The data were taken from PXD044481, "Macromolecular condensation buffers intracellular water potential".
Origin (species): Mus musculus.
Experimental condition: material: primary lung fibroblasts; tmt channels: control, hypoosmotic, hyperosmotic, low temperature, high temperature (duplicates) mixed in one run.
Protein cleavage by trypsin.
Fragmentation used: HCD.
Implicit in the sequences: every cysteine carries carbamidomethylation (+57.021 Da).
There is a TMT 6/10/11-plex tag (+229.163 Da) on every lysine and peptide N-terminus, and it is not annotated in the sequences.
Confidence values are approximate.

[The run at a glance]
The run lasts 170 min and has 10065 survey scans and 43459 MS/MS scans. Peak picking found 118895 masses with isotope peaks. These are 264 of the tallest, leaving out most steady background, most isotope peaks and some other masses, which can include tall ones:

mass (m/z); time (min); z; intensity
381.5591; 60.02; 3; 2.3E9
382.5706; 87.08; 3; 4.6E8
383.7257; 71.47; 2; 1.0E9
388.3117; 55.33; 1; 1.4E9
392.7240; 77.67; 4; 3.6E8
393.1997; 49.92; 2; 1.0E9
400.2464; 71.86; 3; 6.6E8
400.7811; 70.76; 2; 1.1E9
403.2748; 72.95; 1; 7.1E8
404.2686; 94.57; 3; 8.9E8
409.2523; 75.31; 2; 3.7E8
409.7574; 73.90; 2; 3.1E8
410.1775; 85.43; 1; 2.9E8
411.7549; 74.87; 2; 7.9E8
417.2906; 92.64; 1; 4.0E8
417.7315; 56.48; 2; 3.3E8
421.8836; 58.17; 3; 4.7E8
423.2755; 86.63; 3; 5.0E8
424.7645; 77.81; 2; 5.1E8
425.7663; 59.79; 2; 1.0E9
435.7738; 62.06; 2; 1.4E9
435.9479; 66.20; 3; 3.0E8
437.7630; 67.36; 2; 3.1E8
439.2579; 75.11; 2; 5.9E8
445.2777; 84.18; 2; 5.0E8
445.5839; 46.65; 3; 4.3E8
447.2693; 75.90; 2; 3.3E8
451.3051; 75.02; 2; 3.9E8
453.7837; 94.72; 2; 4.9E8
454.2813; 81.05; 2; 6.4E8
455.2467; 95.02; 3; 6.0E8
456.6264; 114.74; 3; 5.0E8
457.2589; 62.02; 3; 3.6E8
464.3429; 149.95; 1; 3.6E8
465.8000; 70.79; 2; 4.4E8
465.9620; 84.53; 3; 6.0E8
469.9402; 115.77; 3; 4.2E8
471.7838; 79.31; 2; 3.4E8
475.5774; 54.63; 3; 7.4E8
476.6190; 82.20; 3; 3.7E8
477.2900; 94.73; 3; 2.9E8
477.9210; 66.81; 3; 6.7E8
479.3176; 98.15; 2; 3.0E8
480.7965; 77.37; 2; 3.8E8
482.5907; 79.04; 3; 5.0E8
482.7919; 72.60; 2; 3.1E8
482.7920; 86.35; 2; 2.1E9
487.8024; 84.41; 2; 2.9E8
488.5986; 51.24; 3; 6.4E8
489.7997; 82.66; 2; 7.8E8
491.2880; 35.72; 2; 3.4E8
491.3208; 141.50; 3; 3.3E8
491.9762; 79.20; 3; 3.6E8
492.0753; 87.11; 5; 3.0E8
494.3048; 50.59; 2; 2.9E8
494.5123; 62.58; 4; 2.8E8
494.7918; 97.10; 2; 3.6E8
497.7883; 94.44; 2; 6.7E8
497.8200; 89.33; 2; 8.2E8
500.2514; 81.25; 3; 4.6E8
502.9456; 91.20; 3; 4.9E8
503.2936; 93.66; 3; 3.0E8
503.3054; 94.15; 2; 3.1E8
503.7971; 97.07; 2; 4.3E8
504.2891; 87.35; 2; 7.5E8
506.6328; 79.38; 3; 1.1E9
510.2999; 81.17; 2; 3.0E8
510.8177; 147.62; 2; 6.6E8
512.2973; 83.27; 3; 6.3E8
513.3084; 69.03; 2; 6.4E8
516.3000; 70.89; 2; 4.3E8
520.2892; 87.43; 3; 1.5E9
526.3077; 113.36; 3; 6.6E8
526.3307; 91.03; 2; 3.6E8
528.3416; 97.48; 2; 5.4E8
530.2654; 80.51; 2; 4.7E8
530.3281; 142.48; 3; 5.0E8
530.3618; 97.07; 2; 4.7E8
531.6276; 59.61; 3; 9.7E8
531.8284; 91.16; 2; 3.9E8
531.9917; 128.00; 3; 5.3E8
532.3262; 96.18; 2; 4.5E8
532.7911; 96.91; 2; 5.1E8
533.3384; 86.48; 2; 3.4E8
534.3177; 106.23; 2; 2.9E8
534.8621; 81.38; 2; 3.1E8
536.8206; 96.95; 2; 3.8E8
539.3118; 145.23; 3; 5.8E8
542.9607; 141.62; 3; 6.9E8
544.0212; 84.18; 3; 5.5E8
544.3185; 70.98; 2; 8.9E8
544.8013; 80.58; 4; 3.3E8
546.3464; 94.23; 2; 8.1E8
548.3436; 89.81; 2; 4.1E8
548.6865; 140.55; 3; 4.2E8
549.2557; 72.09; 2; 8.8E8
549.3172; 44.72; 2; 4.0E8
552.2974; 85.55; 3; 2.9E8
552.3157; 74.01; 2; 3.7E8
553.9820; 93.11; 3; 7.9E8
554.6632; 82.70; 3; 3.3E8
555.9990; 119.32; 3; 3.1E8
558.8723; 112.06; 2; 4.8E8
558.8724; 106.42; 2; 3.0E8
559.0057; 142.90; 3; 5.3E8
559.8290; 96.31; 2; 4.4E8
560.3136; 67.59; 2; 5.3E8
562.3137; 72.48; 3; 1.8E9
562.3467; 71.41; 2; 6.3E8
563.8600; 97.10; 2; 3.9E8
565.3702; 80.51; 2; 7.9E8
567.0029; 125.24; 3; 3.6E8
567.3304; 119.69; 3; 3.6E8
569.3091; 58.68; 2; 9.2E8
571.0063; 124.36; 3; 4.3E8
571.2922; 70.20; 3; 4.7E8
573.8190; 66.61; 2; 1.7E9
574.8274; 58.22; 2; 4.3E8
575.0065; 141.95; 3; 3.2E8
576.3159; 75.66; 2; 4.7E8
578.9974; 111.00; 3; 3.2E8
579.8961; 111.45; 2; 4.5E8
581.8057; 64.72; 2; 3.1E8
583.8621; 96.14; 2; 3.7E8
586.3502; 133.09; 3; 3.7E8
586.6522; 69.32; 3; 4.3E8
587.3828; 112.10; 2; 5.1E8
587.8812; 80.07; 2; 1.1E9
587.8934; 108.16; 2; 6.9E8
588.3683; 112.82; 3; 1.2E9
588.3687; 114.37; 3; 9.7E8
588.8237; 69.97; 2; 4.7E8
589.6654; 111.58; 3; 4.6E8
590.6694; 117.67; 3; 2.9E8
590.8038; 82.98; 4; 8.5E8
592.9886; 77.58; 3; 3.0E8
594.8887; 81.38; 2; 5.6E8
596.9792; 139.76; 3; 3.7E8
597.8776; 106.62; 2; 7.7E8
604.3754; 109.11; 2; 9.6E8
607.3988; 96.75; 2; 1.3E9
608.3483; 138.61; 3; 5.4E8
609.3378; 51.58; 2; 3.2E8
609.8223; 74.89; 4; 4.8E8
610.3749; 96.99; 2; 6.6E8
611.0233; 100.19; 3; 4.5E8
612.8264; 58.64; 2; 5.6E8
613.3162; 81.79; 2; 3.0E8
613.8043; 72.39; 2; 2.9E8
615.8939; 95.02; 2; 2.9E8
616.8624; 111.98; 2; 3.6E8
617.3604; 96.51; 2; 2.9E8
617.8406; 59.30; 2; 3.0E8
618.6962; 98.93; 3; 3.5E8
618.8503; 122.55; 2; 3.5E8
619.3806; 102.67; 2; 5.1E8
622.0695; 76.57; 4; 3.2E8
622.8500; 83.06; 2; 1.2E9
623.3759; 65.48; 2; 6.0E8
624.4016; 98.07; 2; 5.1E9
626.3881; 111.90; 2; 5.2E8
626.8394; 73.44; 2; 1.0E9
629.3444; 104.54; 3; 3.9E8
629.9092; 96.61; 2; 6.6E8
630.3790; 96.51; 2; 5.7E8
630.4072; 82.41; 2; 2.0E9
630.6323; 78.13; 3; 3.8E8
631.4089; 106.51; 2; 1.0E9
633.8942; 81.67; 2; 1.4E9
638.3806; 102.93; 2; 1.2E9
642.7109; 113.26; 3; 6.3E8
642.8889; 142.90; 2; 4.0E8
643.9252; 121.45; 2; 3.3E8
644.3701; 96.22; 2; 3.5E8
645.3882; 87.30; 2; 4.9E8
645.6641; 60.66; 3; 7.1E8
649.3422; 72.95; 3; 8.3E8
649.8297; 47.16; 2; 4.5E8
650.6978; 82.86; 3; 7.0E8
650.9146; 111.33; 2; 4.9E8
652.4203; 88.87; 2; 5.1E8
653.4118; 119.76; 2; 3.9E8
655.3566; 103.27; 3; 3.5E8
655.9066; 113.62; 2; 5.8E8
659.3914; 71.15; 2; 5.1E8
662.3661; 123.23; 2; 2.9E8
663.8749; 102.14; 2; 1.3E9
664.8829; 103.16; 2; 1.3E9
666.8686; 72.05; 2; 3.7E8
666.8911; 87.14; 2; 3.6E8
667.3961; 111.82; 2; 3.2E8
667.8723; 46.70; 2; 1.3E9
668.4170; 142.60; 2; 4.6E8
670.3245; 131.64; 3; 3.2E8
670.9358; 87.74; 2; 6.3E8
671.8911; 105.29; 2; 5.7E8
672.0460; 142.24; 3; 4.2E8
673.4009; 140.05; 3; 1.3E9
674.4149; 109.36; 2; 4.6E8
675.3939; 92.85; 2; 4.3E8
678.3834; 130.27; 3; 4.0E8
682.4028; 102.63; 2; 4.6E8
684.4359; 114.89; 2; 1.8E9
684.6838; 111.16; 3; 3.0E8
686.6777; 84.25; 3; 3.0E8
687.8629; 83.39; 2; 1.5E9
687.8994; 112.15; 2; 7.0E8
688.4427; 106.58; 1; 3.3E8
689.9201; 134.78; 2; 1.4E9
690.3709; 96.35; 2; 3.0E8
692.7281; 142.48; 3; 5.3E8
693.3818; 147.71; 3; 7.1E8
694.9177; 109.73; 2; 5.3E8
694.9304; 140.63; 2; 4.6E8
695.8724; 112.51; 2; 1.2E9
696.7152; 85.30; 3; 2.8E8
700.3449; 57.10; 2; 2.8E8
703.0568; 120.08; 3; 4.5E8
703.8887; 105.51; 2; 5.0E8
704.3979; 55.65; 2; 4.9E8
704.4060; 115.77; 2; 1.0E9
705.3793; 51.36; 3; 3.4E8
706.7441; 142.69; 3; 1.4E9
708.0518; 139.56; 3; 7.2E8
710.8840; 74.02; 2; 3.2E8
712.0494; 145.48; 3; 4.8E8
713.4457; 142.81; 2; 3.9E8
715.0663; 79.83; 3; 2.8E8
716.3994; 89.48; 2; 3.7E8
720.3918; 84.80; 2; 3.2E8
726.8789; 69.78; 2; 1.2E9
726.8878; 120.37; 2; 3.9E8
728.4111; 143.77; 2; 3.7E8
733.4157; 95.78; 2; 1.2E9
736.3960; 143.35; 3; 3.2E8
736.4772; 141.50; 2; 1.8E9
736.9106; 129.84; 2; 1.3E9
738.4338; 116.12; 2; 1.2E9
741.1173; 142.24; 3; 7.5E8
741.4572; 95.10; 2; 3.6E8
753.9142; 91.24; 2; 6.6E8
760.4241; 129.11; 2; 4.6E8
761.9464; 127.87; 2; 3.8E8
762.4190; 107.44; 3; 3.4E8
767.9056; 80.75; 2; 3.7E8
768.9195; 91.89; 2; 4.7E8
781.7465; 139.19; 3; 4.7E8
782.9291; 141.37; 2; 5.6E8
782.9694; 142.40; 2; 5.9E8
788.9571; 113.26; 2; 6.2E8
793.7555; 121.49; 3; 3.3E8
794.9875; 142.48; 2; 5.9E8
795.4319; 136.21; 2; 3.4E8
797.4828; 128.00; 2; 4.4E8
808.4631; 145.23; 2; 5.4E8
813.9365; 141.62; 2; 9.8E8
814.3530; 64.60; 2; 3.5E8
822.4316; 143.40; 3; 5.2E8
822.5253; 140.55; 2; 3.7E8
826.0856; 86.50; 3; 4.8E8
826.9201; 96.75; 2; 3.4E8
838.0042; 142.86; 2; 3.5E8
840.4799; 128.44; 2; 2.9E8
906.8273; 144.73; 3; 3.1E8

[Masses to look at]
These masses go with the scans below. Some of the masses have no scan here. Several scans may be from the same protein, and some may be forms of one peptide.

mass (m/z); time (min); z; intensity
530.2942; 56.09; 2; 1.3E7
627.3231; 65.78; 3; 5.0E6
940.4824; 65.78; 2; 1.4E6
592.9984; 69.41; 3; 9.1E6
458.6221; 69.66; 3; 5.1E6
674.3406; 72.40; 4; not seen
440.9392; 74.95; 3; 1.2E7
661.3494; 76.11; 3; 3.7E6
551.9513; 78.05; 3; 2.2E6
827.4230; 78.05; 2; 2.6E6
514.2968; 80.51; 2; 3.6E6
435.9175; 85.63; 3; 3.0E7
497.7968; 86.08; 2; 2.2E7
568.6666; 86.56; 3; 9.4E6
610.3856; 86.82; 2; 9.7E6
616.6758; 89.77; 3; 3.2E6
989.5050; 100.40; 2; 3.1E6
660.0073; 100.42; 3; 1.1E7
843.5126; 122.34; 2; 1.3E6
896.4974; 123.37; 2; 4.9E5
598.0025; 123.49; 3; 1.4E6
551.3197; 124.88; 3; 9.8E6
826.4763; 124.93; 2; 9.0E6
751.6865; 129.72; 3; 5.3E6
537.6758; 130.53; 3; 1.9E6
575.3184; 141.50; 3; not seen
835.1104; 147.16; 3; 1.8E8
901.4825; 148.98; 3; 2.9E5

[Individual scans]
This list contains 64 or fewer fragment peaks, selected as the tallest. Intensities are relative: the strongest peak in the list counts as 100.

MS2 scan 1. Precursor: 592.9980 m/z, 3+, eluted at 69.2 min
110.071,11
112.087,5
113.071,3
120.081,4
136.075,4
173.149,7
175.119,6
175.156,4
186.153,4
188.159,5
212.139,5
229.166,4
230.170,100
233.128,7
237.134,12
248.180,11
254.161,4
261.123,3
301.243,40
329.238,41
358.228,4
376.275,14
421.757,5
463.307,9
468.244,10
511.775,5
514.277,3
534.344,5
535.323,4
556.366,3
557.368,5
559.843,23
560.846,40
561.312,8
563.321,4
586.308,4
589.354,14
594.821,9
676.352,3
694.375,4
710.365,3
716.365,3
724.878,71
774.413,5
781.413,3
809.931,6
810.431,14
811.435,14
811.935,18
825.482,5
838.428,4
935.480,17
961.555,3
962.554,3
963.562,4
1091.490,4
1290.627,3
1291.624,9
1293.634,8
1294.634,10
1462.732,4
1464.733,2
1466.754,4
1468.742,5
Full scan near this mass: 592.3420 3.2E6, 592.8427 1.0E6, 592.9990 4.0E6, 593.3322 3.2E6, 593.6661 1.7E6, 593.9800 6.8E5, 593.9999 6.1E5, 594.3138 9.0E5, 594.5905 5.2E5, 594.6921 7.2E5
Peak labels: Imm-R-17 at 112.09, Imm-Y at 136.08, cleaved tag at 230.17, a1 at 301.24, b1 at 329.24, y1 at 376.28, b5(2+) at 421.76, y2 at 463.31, y7(2+) at 468.24, internal-PYPR at 514.28, y3 at 534.34, y9-17(2+) at 586.31, b3 at 589.35, y9(2+) at 594.82, y10(2+) at 676.35, y4 at 694.38, y11-17(2+) at 716.37, y11(2+) at 724.88, y5 at 781.41, b5-17 at 825.48, y6 at 838.43, y7 at 935.48
Call: VPYPRPGSCASK
How sure: 99%

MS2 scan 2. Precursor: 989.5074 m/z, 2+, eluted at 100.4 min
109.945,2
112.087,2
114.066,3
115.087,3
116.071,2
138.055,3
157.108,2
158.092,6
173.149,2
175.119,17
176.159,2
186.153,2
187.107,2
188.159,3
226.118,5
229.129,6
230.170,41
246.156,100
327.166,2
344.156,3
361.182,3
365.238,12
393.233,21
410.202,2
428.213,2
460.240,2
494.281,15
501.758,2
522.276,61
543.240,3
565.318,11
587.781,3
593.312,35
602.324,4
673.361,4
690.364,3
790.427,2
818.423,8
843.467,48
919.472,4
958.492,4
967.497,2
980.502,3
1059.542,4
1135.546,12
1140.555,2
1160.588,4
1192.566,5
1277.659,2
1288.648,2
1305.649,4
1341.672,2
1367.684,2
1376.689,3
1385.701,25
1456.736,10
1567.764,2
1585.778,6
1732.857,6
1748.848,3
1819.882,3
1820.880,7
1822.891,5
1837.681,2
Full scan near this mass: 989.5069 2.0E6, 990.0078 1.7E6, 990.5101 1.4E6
Peak labels: Imm-R-17 at 112.09, y1-18 at 157.11, y1-17 at 158.09, y1 at 175.12, internal-PQ at 226.12, y2-17 at 229.13, cleaved tag at 230.17, y2 at 246.16, internal-PQT at 327.17, y3-17 at 344.16, y3 at 361.18, a1 at 365.24, b1 at 393.23, internal-PQTT at 428.21, a2 at 494.28, b2 at 522.28, internal-PQTTD at 543.24, a3 at 565.32, b3 at 593.31, y6 at 602.32, y7 at 673.36, b4 at 690.36, a5 at 790.43, b5 at 818.42, y9 at 843.47, b6 at 919.47, y10 at 958.49, parent-18(2+) at 980.50, y11 at 1059.54, b8 at 1135.55, y12 at 1160.59, b9 at 1192.57, a10 at 1277.66, y13 at 1288.65, b10 at 1305.65, y14-18 at 1367.68, b11 at 1376.69, y14 at 1385.70, y15 at 1456.74, y16-18 at 1567.76, y16 at 1585.78, b15 at 1732.86
Call: YEAPQTTDGLAGALDAR
How sure: 99%

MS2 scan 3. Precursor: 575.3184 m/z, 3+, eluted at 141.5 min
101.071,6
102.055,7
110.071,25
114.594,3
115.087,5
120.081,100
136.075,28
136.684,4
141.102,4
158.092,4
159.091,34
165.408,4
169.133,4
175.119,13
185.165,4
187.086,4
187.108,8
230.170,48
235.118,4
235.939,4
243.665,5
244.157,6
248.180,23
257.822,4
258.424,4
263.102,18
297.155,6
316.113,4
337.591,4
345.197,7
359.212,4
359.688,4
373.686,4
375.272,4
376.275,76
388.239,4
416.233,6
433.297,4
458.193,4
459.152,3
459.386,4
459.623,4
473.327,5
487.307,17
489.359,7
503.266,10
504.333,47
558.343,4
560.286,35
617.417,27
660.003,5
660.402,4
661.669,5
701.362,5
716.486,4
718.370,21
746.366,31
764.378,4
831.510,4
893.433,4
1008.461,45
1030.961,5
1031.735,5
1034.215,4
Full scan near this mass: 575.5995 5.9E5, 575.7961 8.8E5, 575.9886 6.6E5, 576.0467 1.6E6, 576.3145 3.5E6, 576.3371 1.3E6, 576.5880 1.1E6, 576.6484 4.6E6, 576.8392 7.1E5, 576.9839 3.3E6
Peak labels: Imm-Q at 101.07, Imm-F at 120.08, Imm-W at 159.09, cleaved tag at 230.17, y2-17(2+) at 244.16, internal-FD at 263.10, b1 at 345.20, y1 at 376.28, a2 at 388.24, b2 at 416.23, y2-17 at 487.31, b3 at 503.27, y2 at 504.33, b4 at 560.29, y3 at 617.42, y4 at 716.49, a5 at 718.37, b5 at 746.37, y5 at 831.51, b6 at 893.43, b7 at 1008.46
Call: DASGWFDVLQK
How sure: 99%

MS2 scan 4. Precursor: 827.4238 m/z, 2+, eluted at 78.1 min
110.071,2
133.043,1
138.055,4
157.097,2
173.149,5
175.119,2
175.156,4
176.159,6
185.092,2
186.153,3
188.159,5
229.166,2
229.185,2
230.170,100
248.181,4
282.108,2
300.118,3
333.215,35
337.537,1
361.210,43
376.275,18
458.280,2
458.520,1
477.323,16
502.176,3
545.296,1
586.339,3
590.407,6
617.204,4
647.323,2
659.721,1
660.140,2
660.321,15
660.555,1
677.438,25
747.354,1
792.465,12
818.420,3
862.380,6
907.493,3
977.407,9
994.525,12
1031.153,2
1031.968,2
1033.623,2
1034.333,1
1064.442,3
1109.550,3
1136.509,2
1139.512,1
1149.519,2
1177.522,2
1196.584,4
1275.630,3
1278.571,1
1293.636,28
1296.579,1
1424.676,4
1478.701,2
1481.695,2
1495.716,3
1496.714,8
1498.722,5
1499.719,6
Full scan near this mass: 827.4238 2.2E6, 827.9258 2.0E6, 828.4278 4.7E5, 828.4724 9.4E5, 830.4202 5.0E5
Peak labels: internal-PS-28 at 157.10, internal-PS at 185.09, cleaved tag at 230.17, internal-PSD-18 at 282.11, internal-PSD at 300.12, a1 at 333.22, b1 at 361.21, y1 at 376.28, y2 at 477.32, internal-PSDSD at 502.18, b3 at 545.30, y3 at 590.41, internal-PSDSDD at 617.20, y10(2+) at 647.32, b4 at 660.32, y4 at 677.44, b5 at 747.35, y5 at 792.47, parent-18(2+) at 818.42, b6 at 862.38, y6 at 907.49, b7 at 977.41, y7 at 994.53, b8 at 1064.44, y8 at 1109.55, b9 at 1177.52, y9 at 1196.58, y10-18 at 1275.63, b10 at 1278.57, y10 at 1293.64
Call: MPSDSDDSLTK
How sure: 99%

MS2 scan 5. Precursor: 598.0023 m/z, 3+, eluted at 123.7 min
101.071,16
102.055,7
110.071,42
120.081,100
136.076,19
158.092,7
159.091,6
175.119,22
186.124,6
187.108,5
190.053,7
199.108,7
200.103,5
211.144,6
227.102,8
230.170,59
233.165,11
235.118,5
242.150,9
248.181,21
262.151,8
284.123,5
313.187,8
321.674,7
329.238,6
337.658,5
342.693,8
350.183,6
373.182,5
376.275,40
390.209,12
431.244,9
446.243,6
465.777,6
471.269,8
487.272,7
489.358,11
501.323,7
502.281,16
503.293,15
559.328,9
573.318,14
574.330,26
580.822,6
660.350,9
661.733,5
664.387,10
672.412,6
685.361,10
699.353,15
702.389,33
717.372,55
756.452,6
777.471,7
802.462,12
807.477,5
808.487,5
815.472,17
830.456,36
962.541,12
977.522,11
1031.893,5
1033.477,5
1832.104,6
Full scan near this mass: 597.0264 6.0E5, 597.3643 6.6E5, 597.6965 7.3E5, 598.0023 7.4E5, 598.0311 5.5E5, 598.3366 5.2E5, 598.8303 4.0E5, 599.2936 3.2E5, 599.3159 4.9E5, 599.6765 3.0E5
Peak labels: Imm-Q at 101.07, Imm-F at 120.08, y1-17 at 158.09, y1 at 175.12, internal-QA at 200.10, cleaved tag at 230.17, internal-IQ at 242.15, y2 at 262.15, internal-IQA at 313.19, y6-18(2+) at 342.69, y3-17 at 373.18, y3 at 390.21, b2 at 431.24, b3 at 502.28, y4 at 503.29, b4 at 573.32, y5 at 574.33, b5 at 660.35, y6-17 at 685.36, y6 at 702.39, b6 at 717.37, a7 at 802.46, y7 at 815.47, b7 at 830.46, y8 at 962.54, b8 at 977.52
Call: NSAASGLFIQAIQSR
How sure: 99%

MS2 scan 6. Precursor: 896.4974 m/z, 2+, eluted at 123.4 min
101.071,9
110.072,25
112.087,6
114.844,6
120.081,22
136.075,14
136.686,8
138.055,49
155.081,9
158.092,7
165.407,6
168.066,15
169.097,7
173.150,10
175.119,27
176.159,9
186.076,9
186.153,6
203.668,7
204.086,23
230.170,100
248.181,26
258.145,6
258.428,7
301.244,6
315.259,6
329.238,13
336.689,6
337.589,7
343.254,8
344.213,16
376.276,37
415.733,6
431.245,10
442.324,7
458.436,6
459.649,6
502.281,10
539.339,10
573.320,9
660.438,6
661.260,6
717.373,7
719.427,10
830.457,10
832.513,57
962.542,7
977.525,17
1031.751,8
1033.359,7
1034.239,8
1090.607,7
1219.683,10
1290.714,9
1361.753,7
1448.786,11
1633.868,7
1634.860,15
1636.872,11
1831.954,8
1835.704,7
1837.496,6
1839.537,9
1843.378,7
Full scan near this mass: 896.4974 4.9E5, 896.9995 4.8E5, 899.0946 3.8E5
Same neutral mass as scan 5, in a different charge state and at about the same time. The peaks in common include scan 5's b2, b3, b4, b6, b7, b8, y1 and y8.
Peak labels: Imm-Q at 101.07, Imm-R-17 at 112.09, Imm-F at 120.08, y1-17 at 158.09, y1 at 175.12, cleaved tag at 230.17, internal-SGL at 258.15, b1 at 344.21, b2 at 431.25, b3 at 502.28, b4 at 573.32, b6 at 717.37, b7 at 830.46, y8 at 962.54, b8 at 977.53, b9 at 1090.61, y11 at 1219.68, y12 at 1290.71, y13 at 1361.75, y14 at 1448.79
Call: NSAASGLFIQAIQSR
How sure: 99%

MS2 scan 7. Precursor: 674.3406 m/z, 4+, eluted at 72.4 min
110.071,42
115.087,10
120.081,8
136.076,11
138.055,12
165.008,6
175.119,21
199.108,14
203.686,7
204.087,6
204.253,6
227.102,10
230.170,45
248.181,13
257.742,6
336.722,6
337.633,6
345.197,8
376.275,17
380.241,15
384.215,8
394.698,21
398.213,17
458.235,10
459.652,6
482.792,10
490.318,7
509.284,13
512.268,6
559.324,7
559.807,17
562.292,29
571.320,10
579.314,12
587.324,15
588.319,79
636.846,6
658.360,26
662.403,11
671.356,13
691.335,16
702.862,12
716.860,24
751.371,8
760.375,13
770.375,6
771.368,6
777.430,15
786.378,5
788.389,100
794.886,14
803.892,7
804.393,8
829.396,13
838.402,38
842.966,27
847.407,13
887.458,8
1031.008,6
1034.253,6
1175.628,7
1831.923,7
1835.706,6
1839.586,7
Peak labels: y1 at 175.12, internal-PE-28 at 199.11, internal-PE at 227.10, cleaved tag at 230.17, b3(2+) at 380.24, y8(2+) at 394.70, b5(2+) at 509.28, b6(2+) at 559.81, y6 at 562.29, b7-18(2+) at 579.31, b7(2+) at 588.32, b8(2+) at 636.85, y7 at 691.34, b9(2+) at 716.86, b10-18(2+) at 751.37, b10(2+) at 760.38, y8-18 at 770.38, y8-17 at 771.37, y8 at 788.39, b11-18(2+) at 794.89, b11(2+) at 803.89, b11(2+) isotope at 804.39, b12-18(2+) at 838.40, b12(2+) at 847.41, y9 at 887.46, b7 at 1175.63
Call: KGDEETGPCSSSLVPEGTGATR as its M+1 isotope
How sure: 99%

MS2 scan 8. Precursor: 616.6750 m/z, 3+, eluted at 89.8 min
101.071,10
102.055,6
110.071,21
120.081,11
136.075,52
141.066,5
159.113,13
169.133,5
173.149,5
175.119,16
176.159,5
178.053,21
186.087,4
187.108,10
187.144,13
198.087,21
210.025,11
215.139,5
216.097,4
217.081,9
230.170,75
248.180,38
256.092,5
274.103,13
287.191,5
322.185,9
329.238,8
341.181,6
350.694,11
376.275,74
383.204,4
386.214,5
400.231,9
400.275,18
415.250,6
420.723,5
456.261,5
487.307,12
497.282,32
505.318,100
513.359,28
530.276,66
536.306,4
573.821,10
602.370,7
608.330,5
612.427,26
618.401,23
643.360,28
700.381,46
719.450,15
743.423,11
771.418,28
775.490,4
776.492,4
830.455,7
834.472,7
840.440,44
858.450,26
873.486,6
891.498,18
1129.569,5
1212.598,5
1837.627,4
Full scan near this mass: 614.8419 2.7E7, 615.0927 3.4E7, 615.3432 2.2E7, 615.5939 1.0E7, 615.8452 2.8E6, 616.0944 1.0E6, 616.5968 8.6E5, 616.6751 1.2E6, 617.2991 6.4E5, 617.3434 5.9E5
Peak labels: Imm-Q at 101.07, Imm-E at 102.06, internal-SV-28 at 159.11, internal-SV at 187.11, internal-TI-28 at 187.14, internal-GAS-18 at 198.09, internal-TI at 215.14, internal-GAS at 216.10, internal-DT at 217.08, cleaved tag at 230.17, internal-GDT-18 at 256.09, internal-GDT at 274.10, b1 at 287.19, y1 at 376.28, b2 at 415.25, y2-18 at 487.31, y2 at 505.32, b3 at 530.28, y3 at 618.40, b4 at 643.36, b5 at 700.38, y4 at 719.45, a6 at 743.42, b6 at 771.42, a7 at 830.46, y5 at 834.47, b7-18 at 840.44, b7 at 858.45, y6-18 at 873.49, y6 at 891.50, b10 at 1129.57, b11-18 at 1212.60
Call: GQDLGASVGDTIEK
How sure: 99%

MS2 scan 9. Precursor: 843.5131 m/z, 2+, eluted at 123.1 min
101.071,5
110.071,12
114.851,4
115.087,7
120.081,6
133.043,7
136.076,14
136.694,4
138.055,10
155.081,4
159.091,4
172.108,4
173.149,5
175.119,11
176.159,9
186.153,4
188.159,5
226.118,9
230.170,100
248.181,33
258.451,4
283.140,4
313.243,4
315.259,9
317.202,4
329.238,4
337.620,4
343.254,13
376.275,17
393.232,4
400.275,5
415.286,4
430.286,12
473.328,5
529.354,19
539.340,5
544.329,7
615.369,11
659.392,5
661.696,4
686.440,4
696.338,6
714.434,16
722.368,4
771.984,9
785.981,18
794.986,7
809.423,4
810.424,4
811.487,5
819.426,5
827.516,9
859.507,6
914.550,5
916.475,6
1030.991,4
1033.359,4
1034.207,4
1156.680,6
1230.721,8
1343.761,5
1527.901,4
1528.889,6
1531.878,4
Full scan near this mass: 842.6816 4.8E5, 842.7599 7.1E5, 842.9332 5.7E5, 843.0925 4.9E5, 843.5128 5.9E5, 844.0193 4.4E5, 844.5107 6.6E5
Peak labels: cleaved tag at 230.17, a1 at 315.26, b1 at 343.25, b2 at 400.28, y2 at 473.33, b4 at 544.33, b5 at 615.37, y4 at 659.39, a6 at 686.44, b6 at 714.43, b12(2+) at 785.98, b7 at 827.52, y6 at 859.51, b8 at 914.55, b10 at 1156.68, y12 at 1343.76
Call: LGGSAVISLEGKP
How sure: 99%

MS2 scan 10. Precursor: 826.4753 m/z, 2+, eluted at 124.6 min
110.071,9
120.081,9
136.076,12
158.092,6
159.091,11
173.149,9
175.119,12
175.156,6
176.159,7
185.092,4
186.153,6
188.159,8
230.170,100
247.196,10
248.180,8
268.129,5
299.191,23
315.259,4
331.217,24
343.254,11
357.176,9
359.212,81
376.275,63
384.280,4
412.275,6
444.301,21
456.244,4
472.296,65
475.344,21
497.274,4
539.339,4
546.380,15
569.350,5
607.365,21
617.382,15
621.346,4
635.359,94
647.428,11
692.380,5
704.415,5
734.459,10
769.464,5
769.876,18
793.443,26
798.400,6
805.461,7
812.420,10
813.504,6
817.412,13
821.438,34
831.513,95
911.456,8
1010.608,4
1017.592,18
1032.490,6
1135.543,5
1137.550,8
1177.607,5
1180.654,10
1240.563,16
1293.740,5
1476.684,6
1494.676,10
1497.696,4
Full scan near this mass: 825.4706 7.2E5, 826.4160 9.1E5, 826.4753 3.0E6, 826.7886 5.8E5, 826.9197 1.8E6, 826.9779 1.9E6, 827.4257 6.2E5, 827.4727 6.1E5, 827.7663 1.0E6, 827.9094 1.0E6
Peak labels: Imm-Y at 136.08, Imm-W at 159.09, internal-PS at 185.09, cleaved tag at 230.17, a1 at 331.22, internal-PSTA at 357.18, b1 at 359.21, y1 at 376.28, a2 at 444.30, internal-PSTAV at 456.24, b2 at 472.30, y2 at 475.34, y3 at 546.38, a3 at 607.37, b3 at 635.36, y4 at 647.43, y5 at 734.46, a4 at 793.44, y6-18 at 813.50, b4 at 821.44, y6 at 831.51, y7 at 1017.59, b8 at 1177.61, y8 at 1180.65, y9 at 1293.74
Call: EIYWPSTAVK
How sure: 99%

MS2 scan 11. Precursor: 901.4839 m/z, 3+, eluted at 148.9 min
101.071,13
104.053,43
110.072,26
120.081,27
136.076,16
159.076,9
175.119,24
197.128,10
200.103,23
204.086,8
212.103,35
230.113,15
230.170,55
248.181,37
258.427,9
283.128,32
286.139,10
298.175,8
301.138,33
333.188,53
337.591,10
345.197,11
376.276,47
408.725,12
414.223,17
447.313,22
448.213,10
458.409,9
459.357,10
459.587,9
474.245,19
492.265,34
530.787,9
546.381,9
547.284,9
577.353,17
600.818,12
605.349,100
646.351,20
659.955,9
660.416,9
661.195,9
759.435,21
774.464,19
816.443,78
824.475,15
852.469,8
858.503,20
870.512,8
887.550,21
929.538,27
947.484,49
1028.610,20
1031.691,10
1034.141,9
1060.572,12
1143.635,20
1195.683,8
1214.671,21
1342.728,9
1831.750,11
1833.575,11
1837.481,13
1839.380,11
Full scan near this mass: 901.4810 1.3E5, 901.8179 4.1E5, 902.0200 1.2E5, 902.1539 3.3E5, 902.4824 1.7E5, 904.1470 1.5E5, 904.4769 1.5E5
Peak labels: Imm-Q at 101.07, Imm-M at 104.05, Imm-F at 120.08, internal-TG at 159.08, y1 at 175.12, internal-AQ at 200.10, internal-PN at 212.10, internal-TGA at 230.11, cleaved tag at 230.17, internal-ADV at 286.14, y3 at 333.19, b1 at 345.20, y4 at 448.21, b2 at 492.27, y5 at 547.28, a3 at 577.35, b3 at 605.35, y6 at 646.35, y7 at 759.44, b5 at 816.44, y8 at 858.50, y9 at 929.54, b6 at 947.48, y10 at 1028.61, b7 at 1060.57, y11 at 1143.64, y12 at 1214.67, y13 at 1342.73
Call: DFIPNMITGAAQADVAVLVVDASR
How sure: 99%

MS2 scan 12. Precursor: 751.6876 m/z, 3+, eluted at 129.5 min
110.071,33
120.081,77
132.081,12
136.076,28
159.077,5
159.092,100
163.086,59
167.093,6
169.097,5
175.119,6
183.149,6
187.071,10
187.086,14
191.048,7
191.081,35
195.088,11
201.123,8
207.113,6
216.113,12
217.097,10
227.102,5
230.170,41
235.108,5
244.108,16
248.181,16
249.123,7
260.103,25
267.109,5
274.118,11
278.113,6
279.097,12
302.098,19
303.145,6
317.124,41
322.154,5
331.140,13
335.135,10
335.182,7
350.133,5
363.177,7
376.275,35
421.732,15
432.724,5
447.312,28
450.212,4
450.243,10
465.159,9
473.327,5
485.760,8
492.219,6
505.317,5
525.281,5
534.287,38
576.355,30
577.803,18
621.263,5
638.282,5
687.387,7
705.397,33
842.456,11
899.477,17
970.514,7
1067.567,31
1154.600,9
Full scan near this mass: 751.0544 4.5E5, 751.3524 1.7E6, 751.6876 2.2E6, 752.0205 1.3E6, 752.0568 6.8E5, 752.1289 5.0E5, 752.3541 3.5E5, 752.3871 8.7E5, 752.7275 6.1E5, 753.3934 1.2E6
Peak labels: none made
Call: no confident match

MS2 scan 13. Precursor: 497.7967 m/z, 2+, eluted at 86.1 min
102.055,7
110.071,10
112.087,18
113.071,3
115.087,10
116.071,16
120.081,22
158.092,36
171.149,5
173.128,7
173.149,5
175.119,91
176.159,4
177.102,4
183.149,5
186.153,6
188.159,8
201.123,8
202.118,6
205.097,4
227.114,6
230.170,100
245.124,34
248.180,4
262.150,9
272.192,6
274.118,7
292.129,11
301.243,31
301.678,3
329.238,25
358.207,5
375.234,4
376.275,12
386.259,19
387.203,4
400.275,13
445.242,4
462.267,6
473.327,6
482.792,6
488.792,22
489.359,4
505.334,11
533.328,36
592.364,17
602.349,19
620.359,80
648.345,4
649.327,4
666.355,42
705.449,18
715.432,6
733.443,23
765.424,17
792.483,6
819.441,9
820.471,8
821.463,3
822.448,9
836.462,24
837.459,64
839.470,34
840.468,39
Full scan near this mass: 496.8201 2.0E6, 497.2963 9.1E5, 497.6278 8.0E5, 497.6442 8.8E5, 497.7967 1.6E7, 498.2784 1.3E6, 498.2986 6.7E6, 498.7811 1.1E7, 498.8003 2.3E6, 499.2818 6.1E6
Peak labels: Imm-R-17 at 112.09, Imm-F at 120.08, y1-17 at 158.09, internal-SL-28 at 173.13, y1 at 175.12, internal-GF-28 at 177.10, internal-SL at 201.12, internal-GF at 205.10, cleaved tag at 230.17, y2-17 at 245.12, y2 at 262.15, internal-GFS-18 at 274.12, internal-GFS at 292.13, a1 at 301.24, b1 at 329.24, y3-17 at 358.21, y3 at 375.23, b2 at 386.26, y4-17 at 445.24, y4 at 462.27, parent-18(2+) at 488.79, a3 at 505.33, b3 at 533.33, a4 at 592.36, b4-18 at 602.35, b4 at 620.36, y6-18 at 648.35, y6-17 at 649.33, y6 at 666.36, a5 at 705.45, b5-18 at 715.43, b5 at 733.44, a6 at 792.48, b6 at 820.47
Call: VGFSLSR
How sure: 99%

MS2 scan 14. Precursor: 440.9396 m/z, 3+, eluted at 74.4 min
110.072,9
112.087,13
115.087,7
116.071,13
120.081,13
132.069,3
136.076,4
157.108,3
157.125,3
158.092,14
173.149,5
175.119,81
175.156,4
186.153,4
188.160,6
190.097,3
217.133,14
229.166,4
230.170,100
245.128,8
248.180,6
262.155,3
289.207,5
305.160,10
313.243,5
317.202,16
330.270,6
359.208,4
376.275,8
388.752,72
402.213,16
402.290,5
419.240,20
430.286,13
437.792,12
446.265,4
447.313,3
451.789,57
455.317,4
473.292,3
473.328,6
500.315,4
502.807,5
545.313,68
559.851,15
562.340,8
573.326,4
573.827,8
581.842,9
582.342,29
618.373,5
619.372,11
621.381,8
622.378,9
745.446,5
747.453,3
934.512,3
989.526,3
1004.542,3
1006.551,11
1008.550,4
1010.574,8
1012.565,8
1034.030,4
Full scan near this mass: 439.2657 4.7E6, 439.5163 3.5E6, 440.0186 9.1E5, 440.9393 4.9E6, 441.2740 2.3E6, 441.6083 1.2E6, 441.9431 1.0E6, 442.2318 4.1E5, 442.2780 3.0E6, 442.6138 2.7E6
Peak labels: Imm-R-17 at 112.09, Imm-F at 120.08, y1-18 at 157.11, y1-17 at 158.09, y1 at 175.12, internal-PF-28 at 217.13, cleaved tag at 230.17, internal-PF at 245.13, a1 at 289.21, y2-17 at 305.16, b1 at 317.20, y4(2+) at 388.75, y3-17 at 402.21, a2 at 402.29, y3 at 419.24, b2 at 430.29, y5(2+) at 446.27, b4(2+) at 451.79, internal-KP at 455.32, internal-DK at 473.29, b5(2+) at 500.32, y6(2+) at 502.81, b3 at 545.31
Call: SIDKPFR
How sure: 99%

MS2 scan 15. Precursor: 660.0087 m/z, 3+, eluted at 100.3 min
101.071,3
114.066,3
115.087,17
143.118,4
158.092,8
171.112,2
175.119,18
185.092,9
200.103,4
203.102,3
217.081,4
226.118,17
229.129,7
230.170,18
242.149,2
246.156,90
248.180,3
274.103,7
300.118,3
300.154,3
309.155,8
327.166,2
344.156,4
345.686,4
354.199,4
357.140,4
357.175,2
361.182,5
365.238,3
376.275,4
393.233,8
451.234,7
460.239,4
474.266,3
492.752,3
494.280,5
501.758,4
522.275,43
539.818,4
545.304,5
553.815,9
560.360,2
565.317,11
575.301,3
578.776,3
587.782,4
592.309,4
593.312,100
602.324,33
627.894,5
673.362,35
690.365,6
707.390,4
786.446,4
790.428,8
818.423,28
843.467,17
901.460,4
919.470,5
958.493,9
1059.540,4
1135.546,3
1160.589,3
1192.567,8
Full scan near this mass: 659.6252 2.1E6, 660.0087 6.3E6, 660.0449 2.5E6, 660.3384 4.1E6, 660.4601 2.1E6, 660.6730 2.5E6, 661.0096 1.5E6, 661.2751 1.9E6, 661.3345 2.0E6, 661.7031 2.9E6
The same neutral mass as scan 2, at another charge and at about the same time. Shared peaks include scan 2's y2, y3, y6, y7, y9, y10, y11 and y12.
Peak labels: Imm-Q at 101.07, internal-GL-28 at 143.12, y1-17 at 158.09, internal-GL at 171.11, y1 at 175.12, internal-TT-18 at 185.09, internal-AGA at 200.10, internal-TT at 203.10, internal-TD at 217.08, internal-PQ at 226.12, y2-17 at 229.13, cleaved tag at 230.17, internal-GLA at 242.15, y2 at 246.16, internal-TDG at 274.10, internal-ALD at 300.15, internal-PQT-18 at 309.16, internal-PQT at 327.17, y3-17 at 344.16, internal-DGLA at 357.18, y3 at 361.18, a1 at 365.24, b1 at 393.23, y4 at 474.27, a2 at 494.28, b2 at 522.28, y5 at 545.30, a3 at 565.32, b3-18 at 575.30, b3 at 593.31, y6 at 602.32, y7 at 673.36, b4 at 690.37, y8 at 786.45, a5 at 790.43, b5 at 818.42, y9 at 843.47, b6-18 at 901.46, b6 at 919.47, y10 at 958.49, y11 at 1059.54, b8 at 1135.55, y12 at 1160.59, b9 at 1192.57
Call: YEAPQTTDGLAGALDAR
How sure: 99%

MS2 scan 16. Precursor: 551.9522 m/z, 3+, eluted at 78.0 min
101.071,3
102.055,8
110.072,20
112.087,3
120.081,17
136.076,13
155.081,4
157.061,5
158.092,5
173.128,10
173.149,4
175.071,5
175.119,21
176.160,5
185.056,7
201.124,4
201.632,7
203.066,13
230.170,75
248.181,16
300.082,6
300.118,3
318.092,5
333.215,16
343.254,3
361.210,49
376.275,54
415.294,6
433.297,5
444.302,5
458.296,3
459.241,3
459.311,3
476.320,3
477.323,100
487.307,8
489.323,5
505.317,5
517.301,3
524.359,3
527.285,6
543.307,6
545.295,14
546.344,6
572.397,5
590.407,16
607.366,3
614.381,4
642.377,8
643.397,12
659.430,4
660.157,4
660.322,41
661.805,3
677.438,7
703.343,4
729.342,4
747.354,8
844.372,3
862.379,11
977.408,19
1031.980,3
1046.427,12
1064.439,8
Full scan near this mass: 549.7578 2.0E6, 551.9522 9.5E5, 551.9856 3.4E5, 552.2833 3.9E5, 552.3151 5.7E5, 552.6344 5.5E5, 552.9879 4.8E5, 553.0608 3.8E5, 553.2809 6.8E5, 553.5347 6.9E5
Same neutral mass as scan 4, in a different charge state and at about the same time. The peaks in common include scan 4's b5, b6, b7, b8, y1, y2, y3 and y4.
Peak labels: internal-SL-28 at 173.13, internal-SD-28 at 175.07, internal-SD-18 at 185.06, internal-SL at 201.12, internal-SD at 203.07, cleaved tag at 230.17, internal-DSD-18 at 300.08, internal-PSD at 300.12, internal-DSD at 318.09, a1 at 333.22, b1 at 361.21, y1 at 376.28, y2-18 at 459.31, y2 at 477.32, a3 at 517.30, b3-18 at 527.29, b3 at 545.30, y3-18 at 572.40, y3 at 590.41, y4-18 at 659.43, b4 at 660.32, y4 at 677.44, b5-18 at 729.34, b5 at 747.35, b6-18 at 844.37, b6 at 862.38, b7 at 977.41, b8-18 at 1046.43, b8 at 1064.44
Call: MPSDSDDSLTK
How sure: 99%

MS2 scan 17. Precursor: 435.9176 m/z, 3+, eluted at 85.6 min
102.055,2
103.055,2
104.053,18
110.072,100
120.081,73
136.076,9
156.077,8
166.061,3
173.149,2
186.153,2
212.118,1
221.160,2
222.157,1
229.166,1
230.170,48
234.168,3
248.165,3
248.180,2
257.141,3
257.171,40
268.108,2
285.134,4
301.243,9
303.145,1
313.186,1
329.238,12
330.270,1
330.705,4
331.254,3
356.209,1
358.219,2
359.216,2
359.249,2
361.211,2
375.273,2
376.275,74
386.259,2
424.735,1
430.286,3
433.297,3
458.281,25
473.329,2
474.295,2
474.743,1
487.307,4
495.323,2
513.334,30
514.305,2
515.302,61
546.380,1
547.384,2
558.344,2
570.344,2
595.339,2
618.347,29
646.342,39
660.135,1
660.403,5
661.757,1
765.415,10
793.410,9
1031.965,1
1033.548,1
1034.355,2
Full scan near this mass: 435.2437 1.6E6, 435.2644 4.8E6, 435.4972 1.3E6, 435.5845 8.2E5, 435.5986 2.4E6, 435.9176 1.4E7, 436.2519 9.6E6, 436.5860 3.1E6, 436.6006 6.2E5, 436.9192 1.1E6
Peak labels: Imm-E at 102.06, Imm-M at 104.05, Imm-H at 110.07, Imm-F at 120.08, cleaved tag at 230.17, internal-FH-28 at 257.14, y2(2+) at 257.17, internal-FH at 285.13, a1 at 301.24, b1 at 329.24, y3(2+) at 330.71, y1-17 at 359.25, y1 at 376.28, y5(2+) at 424.74, a2 at 430.29, b2 at 458.28, a3 at 487.31, y2-18 at 495.32, y2 at 513.33, b3 at 515.30, a4 at 618.35, b4 at 646.34, y3 at 660.40, a5 at 765.42, b5 at 793.41
Call: VEGMFHK
How sure: 99%

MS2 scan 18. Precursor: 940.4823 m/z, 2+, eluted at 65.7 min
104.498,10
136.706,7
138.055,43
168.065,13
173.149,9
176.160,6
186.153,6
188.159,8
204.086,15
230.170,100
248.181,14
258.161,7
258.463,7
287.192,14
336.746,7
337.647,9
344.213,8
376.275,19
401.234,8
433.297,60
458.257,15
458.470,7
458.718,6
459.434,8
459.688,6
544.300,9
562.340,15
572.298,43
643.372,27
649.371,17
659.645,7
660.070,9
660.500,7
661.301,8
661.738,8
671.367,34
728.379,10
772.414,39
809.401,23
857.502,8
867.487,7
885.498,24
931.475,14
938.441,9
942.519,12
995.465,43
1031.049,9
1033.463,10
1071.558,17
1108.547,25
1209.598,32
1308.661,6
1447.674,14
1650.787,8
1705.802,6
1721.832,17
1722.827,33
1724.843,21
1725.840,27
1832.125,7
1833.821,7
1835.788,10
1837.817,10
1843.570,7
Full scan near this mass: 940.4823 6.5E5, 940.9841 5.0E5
Peak labels: cleaved tag at 230.17, b1 at 287.19, b2 at 344.21, y1 at 376.28, b3 at 401.23, y2 at 433.30, b4 at 458.26, a5 at 544.30, y3 at 562.34, b5 at 572.30, a6 at 643.37, y4 at 649.37, b6 at 671.37, b7 at 772.41, y5 at 809.40, a8 at 857.50, b8-18 at 867.49, b8 at 885.50, parent-18(2+) at 931.48, y6 at 938.44, b9 at 942.52, y7 at 995.47, b10 at 1071.56, y8 at 1108.55, y9 at 1209.60, y10 at 1308.66, b13 at 1447.67
Call: GGGGNVTLGECSEGK
How sure: 99%

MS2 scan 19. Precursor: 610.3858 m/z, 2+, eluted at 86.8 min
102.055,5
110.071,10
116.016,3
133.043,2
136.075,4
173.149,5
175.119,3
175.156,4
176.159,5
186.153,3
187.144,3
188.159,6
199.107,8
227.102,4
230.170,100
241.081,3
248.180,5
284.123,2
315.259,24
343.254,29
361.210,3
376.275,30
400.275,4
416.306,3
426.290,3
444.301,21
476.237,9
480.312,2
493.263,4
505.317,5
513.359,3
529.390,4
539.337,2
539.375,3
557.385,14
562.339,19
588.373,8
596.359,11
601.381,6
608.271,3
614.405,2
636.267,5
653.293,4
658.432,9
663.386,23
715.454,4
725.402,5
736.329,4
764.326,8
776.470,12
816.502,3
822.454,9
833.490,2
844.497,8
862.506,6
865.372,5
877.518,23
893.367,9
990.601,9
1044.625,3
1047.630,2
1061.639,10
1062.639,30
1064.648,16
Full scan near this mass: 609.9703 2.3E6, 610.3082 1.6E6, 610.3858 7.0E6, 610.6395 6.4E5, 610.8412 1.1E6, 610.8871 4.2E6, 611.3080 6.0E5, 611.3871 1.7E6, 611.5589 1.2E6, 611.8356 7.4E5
Peak labels: Imm-E at 102.06, cleaved tag at 230.17, a1 at 315.26, b1 at 343.25, y1 at 376.28, a2 at 416.31, b2-18 at 426.29, b2 at 444.30, y2 at 505.32, a3 at 529.39, b3-18 at 539.38, b3 at 557.39, y3 at 562.34, parent-18(2+) at 601.38, b4 at 658.43, y4 at 663.39, b5 at 715.45, y5 at 776.47, a6 at 816.50, b6 at 844.50, y6 at 877.52
Call: LTLTGEK
How sure: 90%
Looks chimeric with: MDCQEIPEGYK (3+, m/z 609.97): b2 at 476.24, y2 at 539.34, y3 at 596.36, b3 at 636.27, y4 at 725.40, b4 at 764.33, y5 at 822.45, b5 at 893.37

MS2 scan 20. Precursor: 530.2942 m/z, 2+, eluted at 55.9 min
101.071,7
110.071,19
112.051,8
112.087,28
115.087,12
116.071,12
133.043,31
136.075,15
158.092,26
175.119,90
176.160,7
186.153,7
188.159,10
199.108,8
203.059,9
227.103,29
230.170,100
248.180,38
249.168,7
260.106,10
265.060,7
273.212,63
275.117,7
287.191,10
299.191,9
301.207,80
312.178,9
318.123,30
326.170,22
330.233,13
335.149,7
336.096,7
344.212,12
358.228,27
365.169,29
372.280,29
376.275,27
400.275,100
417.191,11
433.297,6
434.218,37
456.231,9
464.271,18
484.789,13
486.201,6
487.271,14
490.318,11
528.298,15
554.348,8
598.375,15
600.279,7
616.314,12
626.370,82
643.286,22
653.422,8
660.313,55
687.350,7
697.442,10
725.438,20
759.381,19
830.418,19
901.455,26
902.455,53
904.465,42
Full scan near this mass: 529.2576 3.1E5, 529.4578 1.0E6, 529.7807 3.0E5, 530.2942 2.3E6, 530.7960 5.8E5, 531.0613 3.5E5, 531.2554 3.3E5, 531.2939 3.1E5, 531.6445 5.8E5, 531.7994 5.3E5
Peak labels: Imm-R-17 at 112.09, Imm-C(cam) at 133.04, y1-17 at 158.09, y1 at 175.12, internal-PE-28 at 199.11, internal-PE at 227.10, cleaved tag at 230.17, internal-VC at 260.11, a1 at 273.21, b1 at 301.21, y2-17 at 318.12, internal-VPE at 326.17, y2 at 335.15, a2 at 372.28, b2 at 400.28, y3-17 at 417.19, y3 at 434.22, internal-PEVC at 486.20, a4 at 598.38, b4 at 626.37, y5-17 at 643.29, y5 at 660.31, a5 at 697.44, b5 at 725.44, y6 at 759.38
Call: AVPEVCR
How sure: 90%

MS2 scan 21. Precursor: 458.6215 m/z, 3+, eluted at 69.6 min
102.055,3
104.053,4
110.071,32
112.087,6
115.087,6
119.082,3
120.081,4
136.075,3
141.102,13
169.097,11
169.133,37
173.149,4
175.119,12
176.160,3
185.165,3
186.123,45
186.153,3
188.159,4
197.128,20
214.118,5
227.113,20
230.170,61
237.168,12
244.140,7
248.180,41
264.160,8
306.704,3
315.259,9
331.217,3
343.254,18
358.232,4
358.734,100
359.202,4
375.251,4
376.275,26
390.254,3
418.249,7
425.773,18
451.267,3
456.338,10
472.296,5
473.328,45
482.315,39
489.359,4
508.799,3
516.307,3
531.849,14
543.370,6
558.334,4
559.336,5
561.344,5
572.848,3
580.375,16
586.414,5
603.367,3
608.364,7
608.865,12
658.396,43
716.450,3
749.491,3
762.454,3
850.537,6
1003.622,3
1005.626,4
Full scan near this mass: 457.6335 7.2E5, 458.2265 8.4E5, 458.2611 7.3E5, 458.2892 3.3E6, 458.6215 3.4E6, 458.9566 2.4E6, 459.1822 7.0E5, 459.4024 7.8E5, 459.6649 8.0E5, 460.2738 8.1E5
Peak labels: Imm-R-17 at 112.09, cleaved tag at 230.17, y2(2+) at 237.17, y3-17(2+) at 306.70, a1 at 315.26, b1 at 343.25, y4(2+) at 358.73, y1 at 376.28, b6(2+) at 451.27, b2 at 456.34, y2 at 473.33, y7(2+) at 516.31, b3 at 543.37, b4 at 658.40
Call: LLSDSRPK
How sure: 95%

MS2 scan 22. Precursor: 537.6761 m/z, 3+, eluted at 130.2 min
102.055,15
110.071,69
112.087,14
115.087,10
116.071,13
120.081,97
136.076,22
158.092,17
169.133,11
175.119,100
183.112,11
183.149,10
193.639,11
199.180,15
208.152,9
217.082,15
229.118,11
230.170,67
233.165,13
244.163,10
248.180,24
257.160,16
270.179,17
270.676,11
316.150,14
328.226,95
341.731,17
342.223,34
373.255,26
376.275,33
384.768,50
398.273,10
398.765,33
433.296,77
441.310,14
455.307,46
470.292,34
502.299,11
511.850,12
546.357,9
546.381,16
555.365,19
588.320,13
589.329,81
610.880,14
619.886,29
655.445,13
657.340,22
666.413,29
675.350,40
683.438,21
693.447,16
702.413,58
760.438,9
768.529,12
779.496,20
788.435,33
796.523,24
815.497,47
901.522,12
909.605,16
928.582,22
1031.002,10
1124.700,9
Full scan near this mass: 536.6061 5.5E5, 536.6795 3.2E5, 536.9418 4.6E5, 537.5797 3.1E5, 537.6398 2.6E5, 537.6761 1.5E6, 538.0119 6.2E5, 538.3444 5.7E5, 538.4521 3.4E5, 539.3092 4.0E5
Peak labels: Imm-E at 102.06, Imm-R-17 at 112.09, y1-17 at 158.09, y1 at 175.12, b1(2+) at 193.64, internal-SE at 217.08, internal-EV at 229.12, cleaved tag at 230.17, b2(2+) at 244.16, y2-17 at 257.16, internal-SEV at 316.15, b4(2+) at 342.22, y3 at 373.26, b5(2+) at 398.77, b6(2+) at 455.31, b2-17 at 470.29, y4 at 502.30, b7(2+) at 511.85, b8-18(2+) at 546.36, b8(2+) at 555.37, y5 at 589.33, b9-18(2+) at 610.88, b9(2+) at 619.89, a4 at 655.45, b4-17 at 666.41, b4 at 683.44, y6 at 702.41, a5 at 768.53, b5-17 at 779.50, b5 at 796.52, y7 at 815.50, b6 at 909.61, y8 at 928.58, y10 at 1124.70
Call: RTPVILISEVVR
How sure: 99%

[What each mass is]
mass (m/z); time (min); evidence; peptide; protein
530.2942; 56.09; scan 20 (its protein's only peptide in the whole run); AVPEVCR; RO60 (rests on one peptide)
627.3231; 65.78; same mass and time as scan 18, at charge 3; GGGGNVTLGECSEGK; Htt
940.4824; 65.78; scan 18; GGGGNVTLGECSEGK; Htt
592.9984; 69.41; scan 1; VPYPRPGSCASK; Sema3e
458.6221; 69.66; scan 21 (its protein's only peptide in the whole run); LLSDSRPK; Pdcd11 (rests on one peptide)
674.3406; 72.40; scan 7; KGDEETGPCSSSLVPEGTGATR as its M+1 isotope; Lrba
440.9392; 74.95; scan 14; SIDKPFR; Hbs1l
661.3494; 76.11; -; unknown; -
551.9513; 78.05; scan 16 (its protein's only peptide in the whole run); MPSDSDDSLTK; Ralgapa1 (or a close relative) (rests on one peptide)
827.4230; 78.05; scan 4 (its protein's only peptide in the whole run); MPSDSDDSLTK; Ralgapa1 (or a close relative) (rests on one peptide)
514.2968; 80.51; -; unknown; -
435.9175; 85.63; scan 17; VEGMFHK; Sema3e
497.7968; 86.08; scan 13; VGFSLSR; Gpr108
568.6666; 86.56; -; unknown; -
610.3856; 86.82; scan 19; LTLTGEK; Gpr108
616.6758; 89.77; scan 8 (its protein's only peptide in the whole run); GQDLGASVGDTIEK; Pnp2 (rests on one peptide)
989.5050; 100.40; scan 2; YEAPQTTDGLAGALDAR; Tom1
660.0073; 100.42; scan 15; YEAPQTTDGLAGALDAR; Tom1
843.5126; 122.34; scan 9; LGGSAVISLEGKP; Cfl1
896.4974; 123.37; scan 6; NSAASGLFIQAIQSR; Htt
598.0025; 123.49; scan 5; NSAASGLFIQAIQSR; Htt
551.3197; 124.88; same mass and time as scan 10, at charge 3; EIYWPSTAVK; Sema3e
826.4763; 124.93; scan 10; EIYWPSTAVK; Sema3e
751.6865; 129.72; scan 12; unknown; -
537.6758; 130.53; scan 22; RTPVILISEVVR; Htt
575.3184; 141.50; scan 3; DASGWFDVLQK; Htt
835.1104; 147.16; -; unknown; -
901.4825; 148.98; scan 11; DFIPNMITGAAQADVAVLVVDASR; Hbs1l

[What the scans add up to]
- Scans 1, 10 and 17: 3 peptides of Semaphorin-3E (Sema3e, P70275). These scans cover residues 92-101, 374-385 and 678-684 of its 775 residues.
- Scans 3, 5, 6, 18 and 22: 4 peptides of Huntingtin (Htt, P42859). These scans cover residues 1366-1376, 1696-1710, 1925-1939 and 2668-2679 of its 3119 residues.
- Scans 11 and 14: 2 peptides of HBS1-like protein (Hbs1l, Q69ZS7). These scans cover residues 348-371 and 481-487 of its 682 residues.
- Scans 13 and 19: 2 peptides of Protein GPR108 (Gpr108, Q91WD0). These scans cover residues 39-45 and 83-89 of its 569 residues.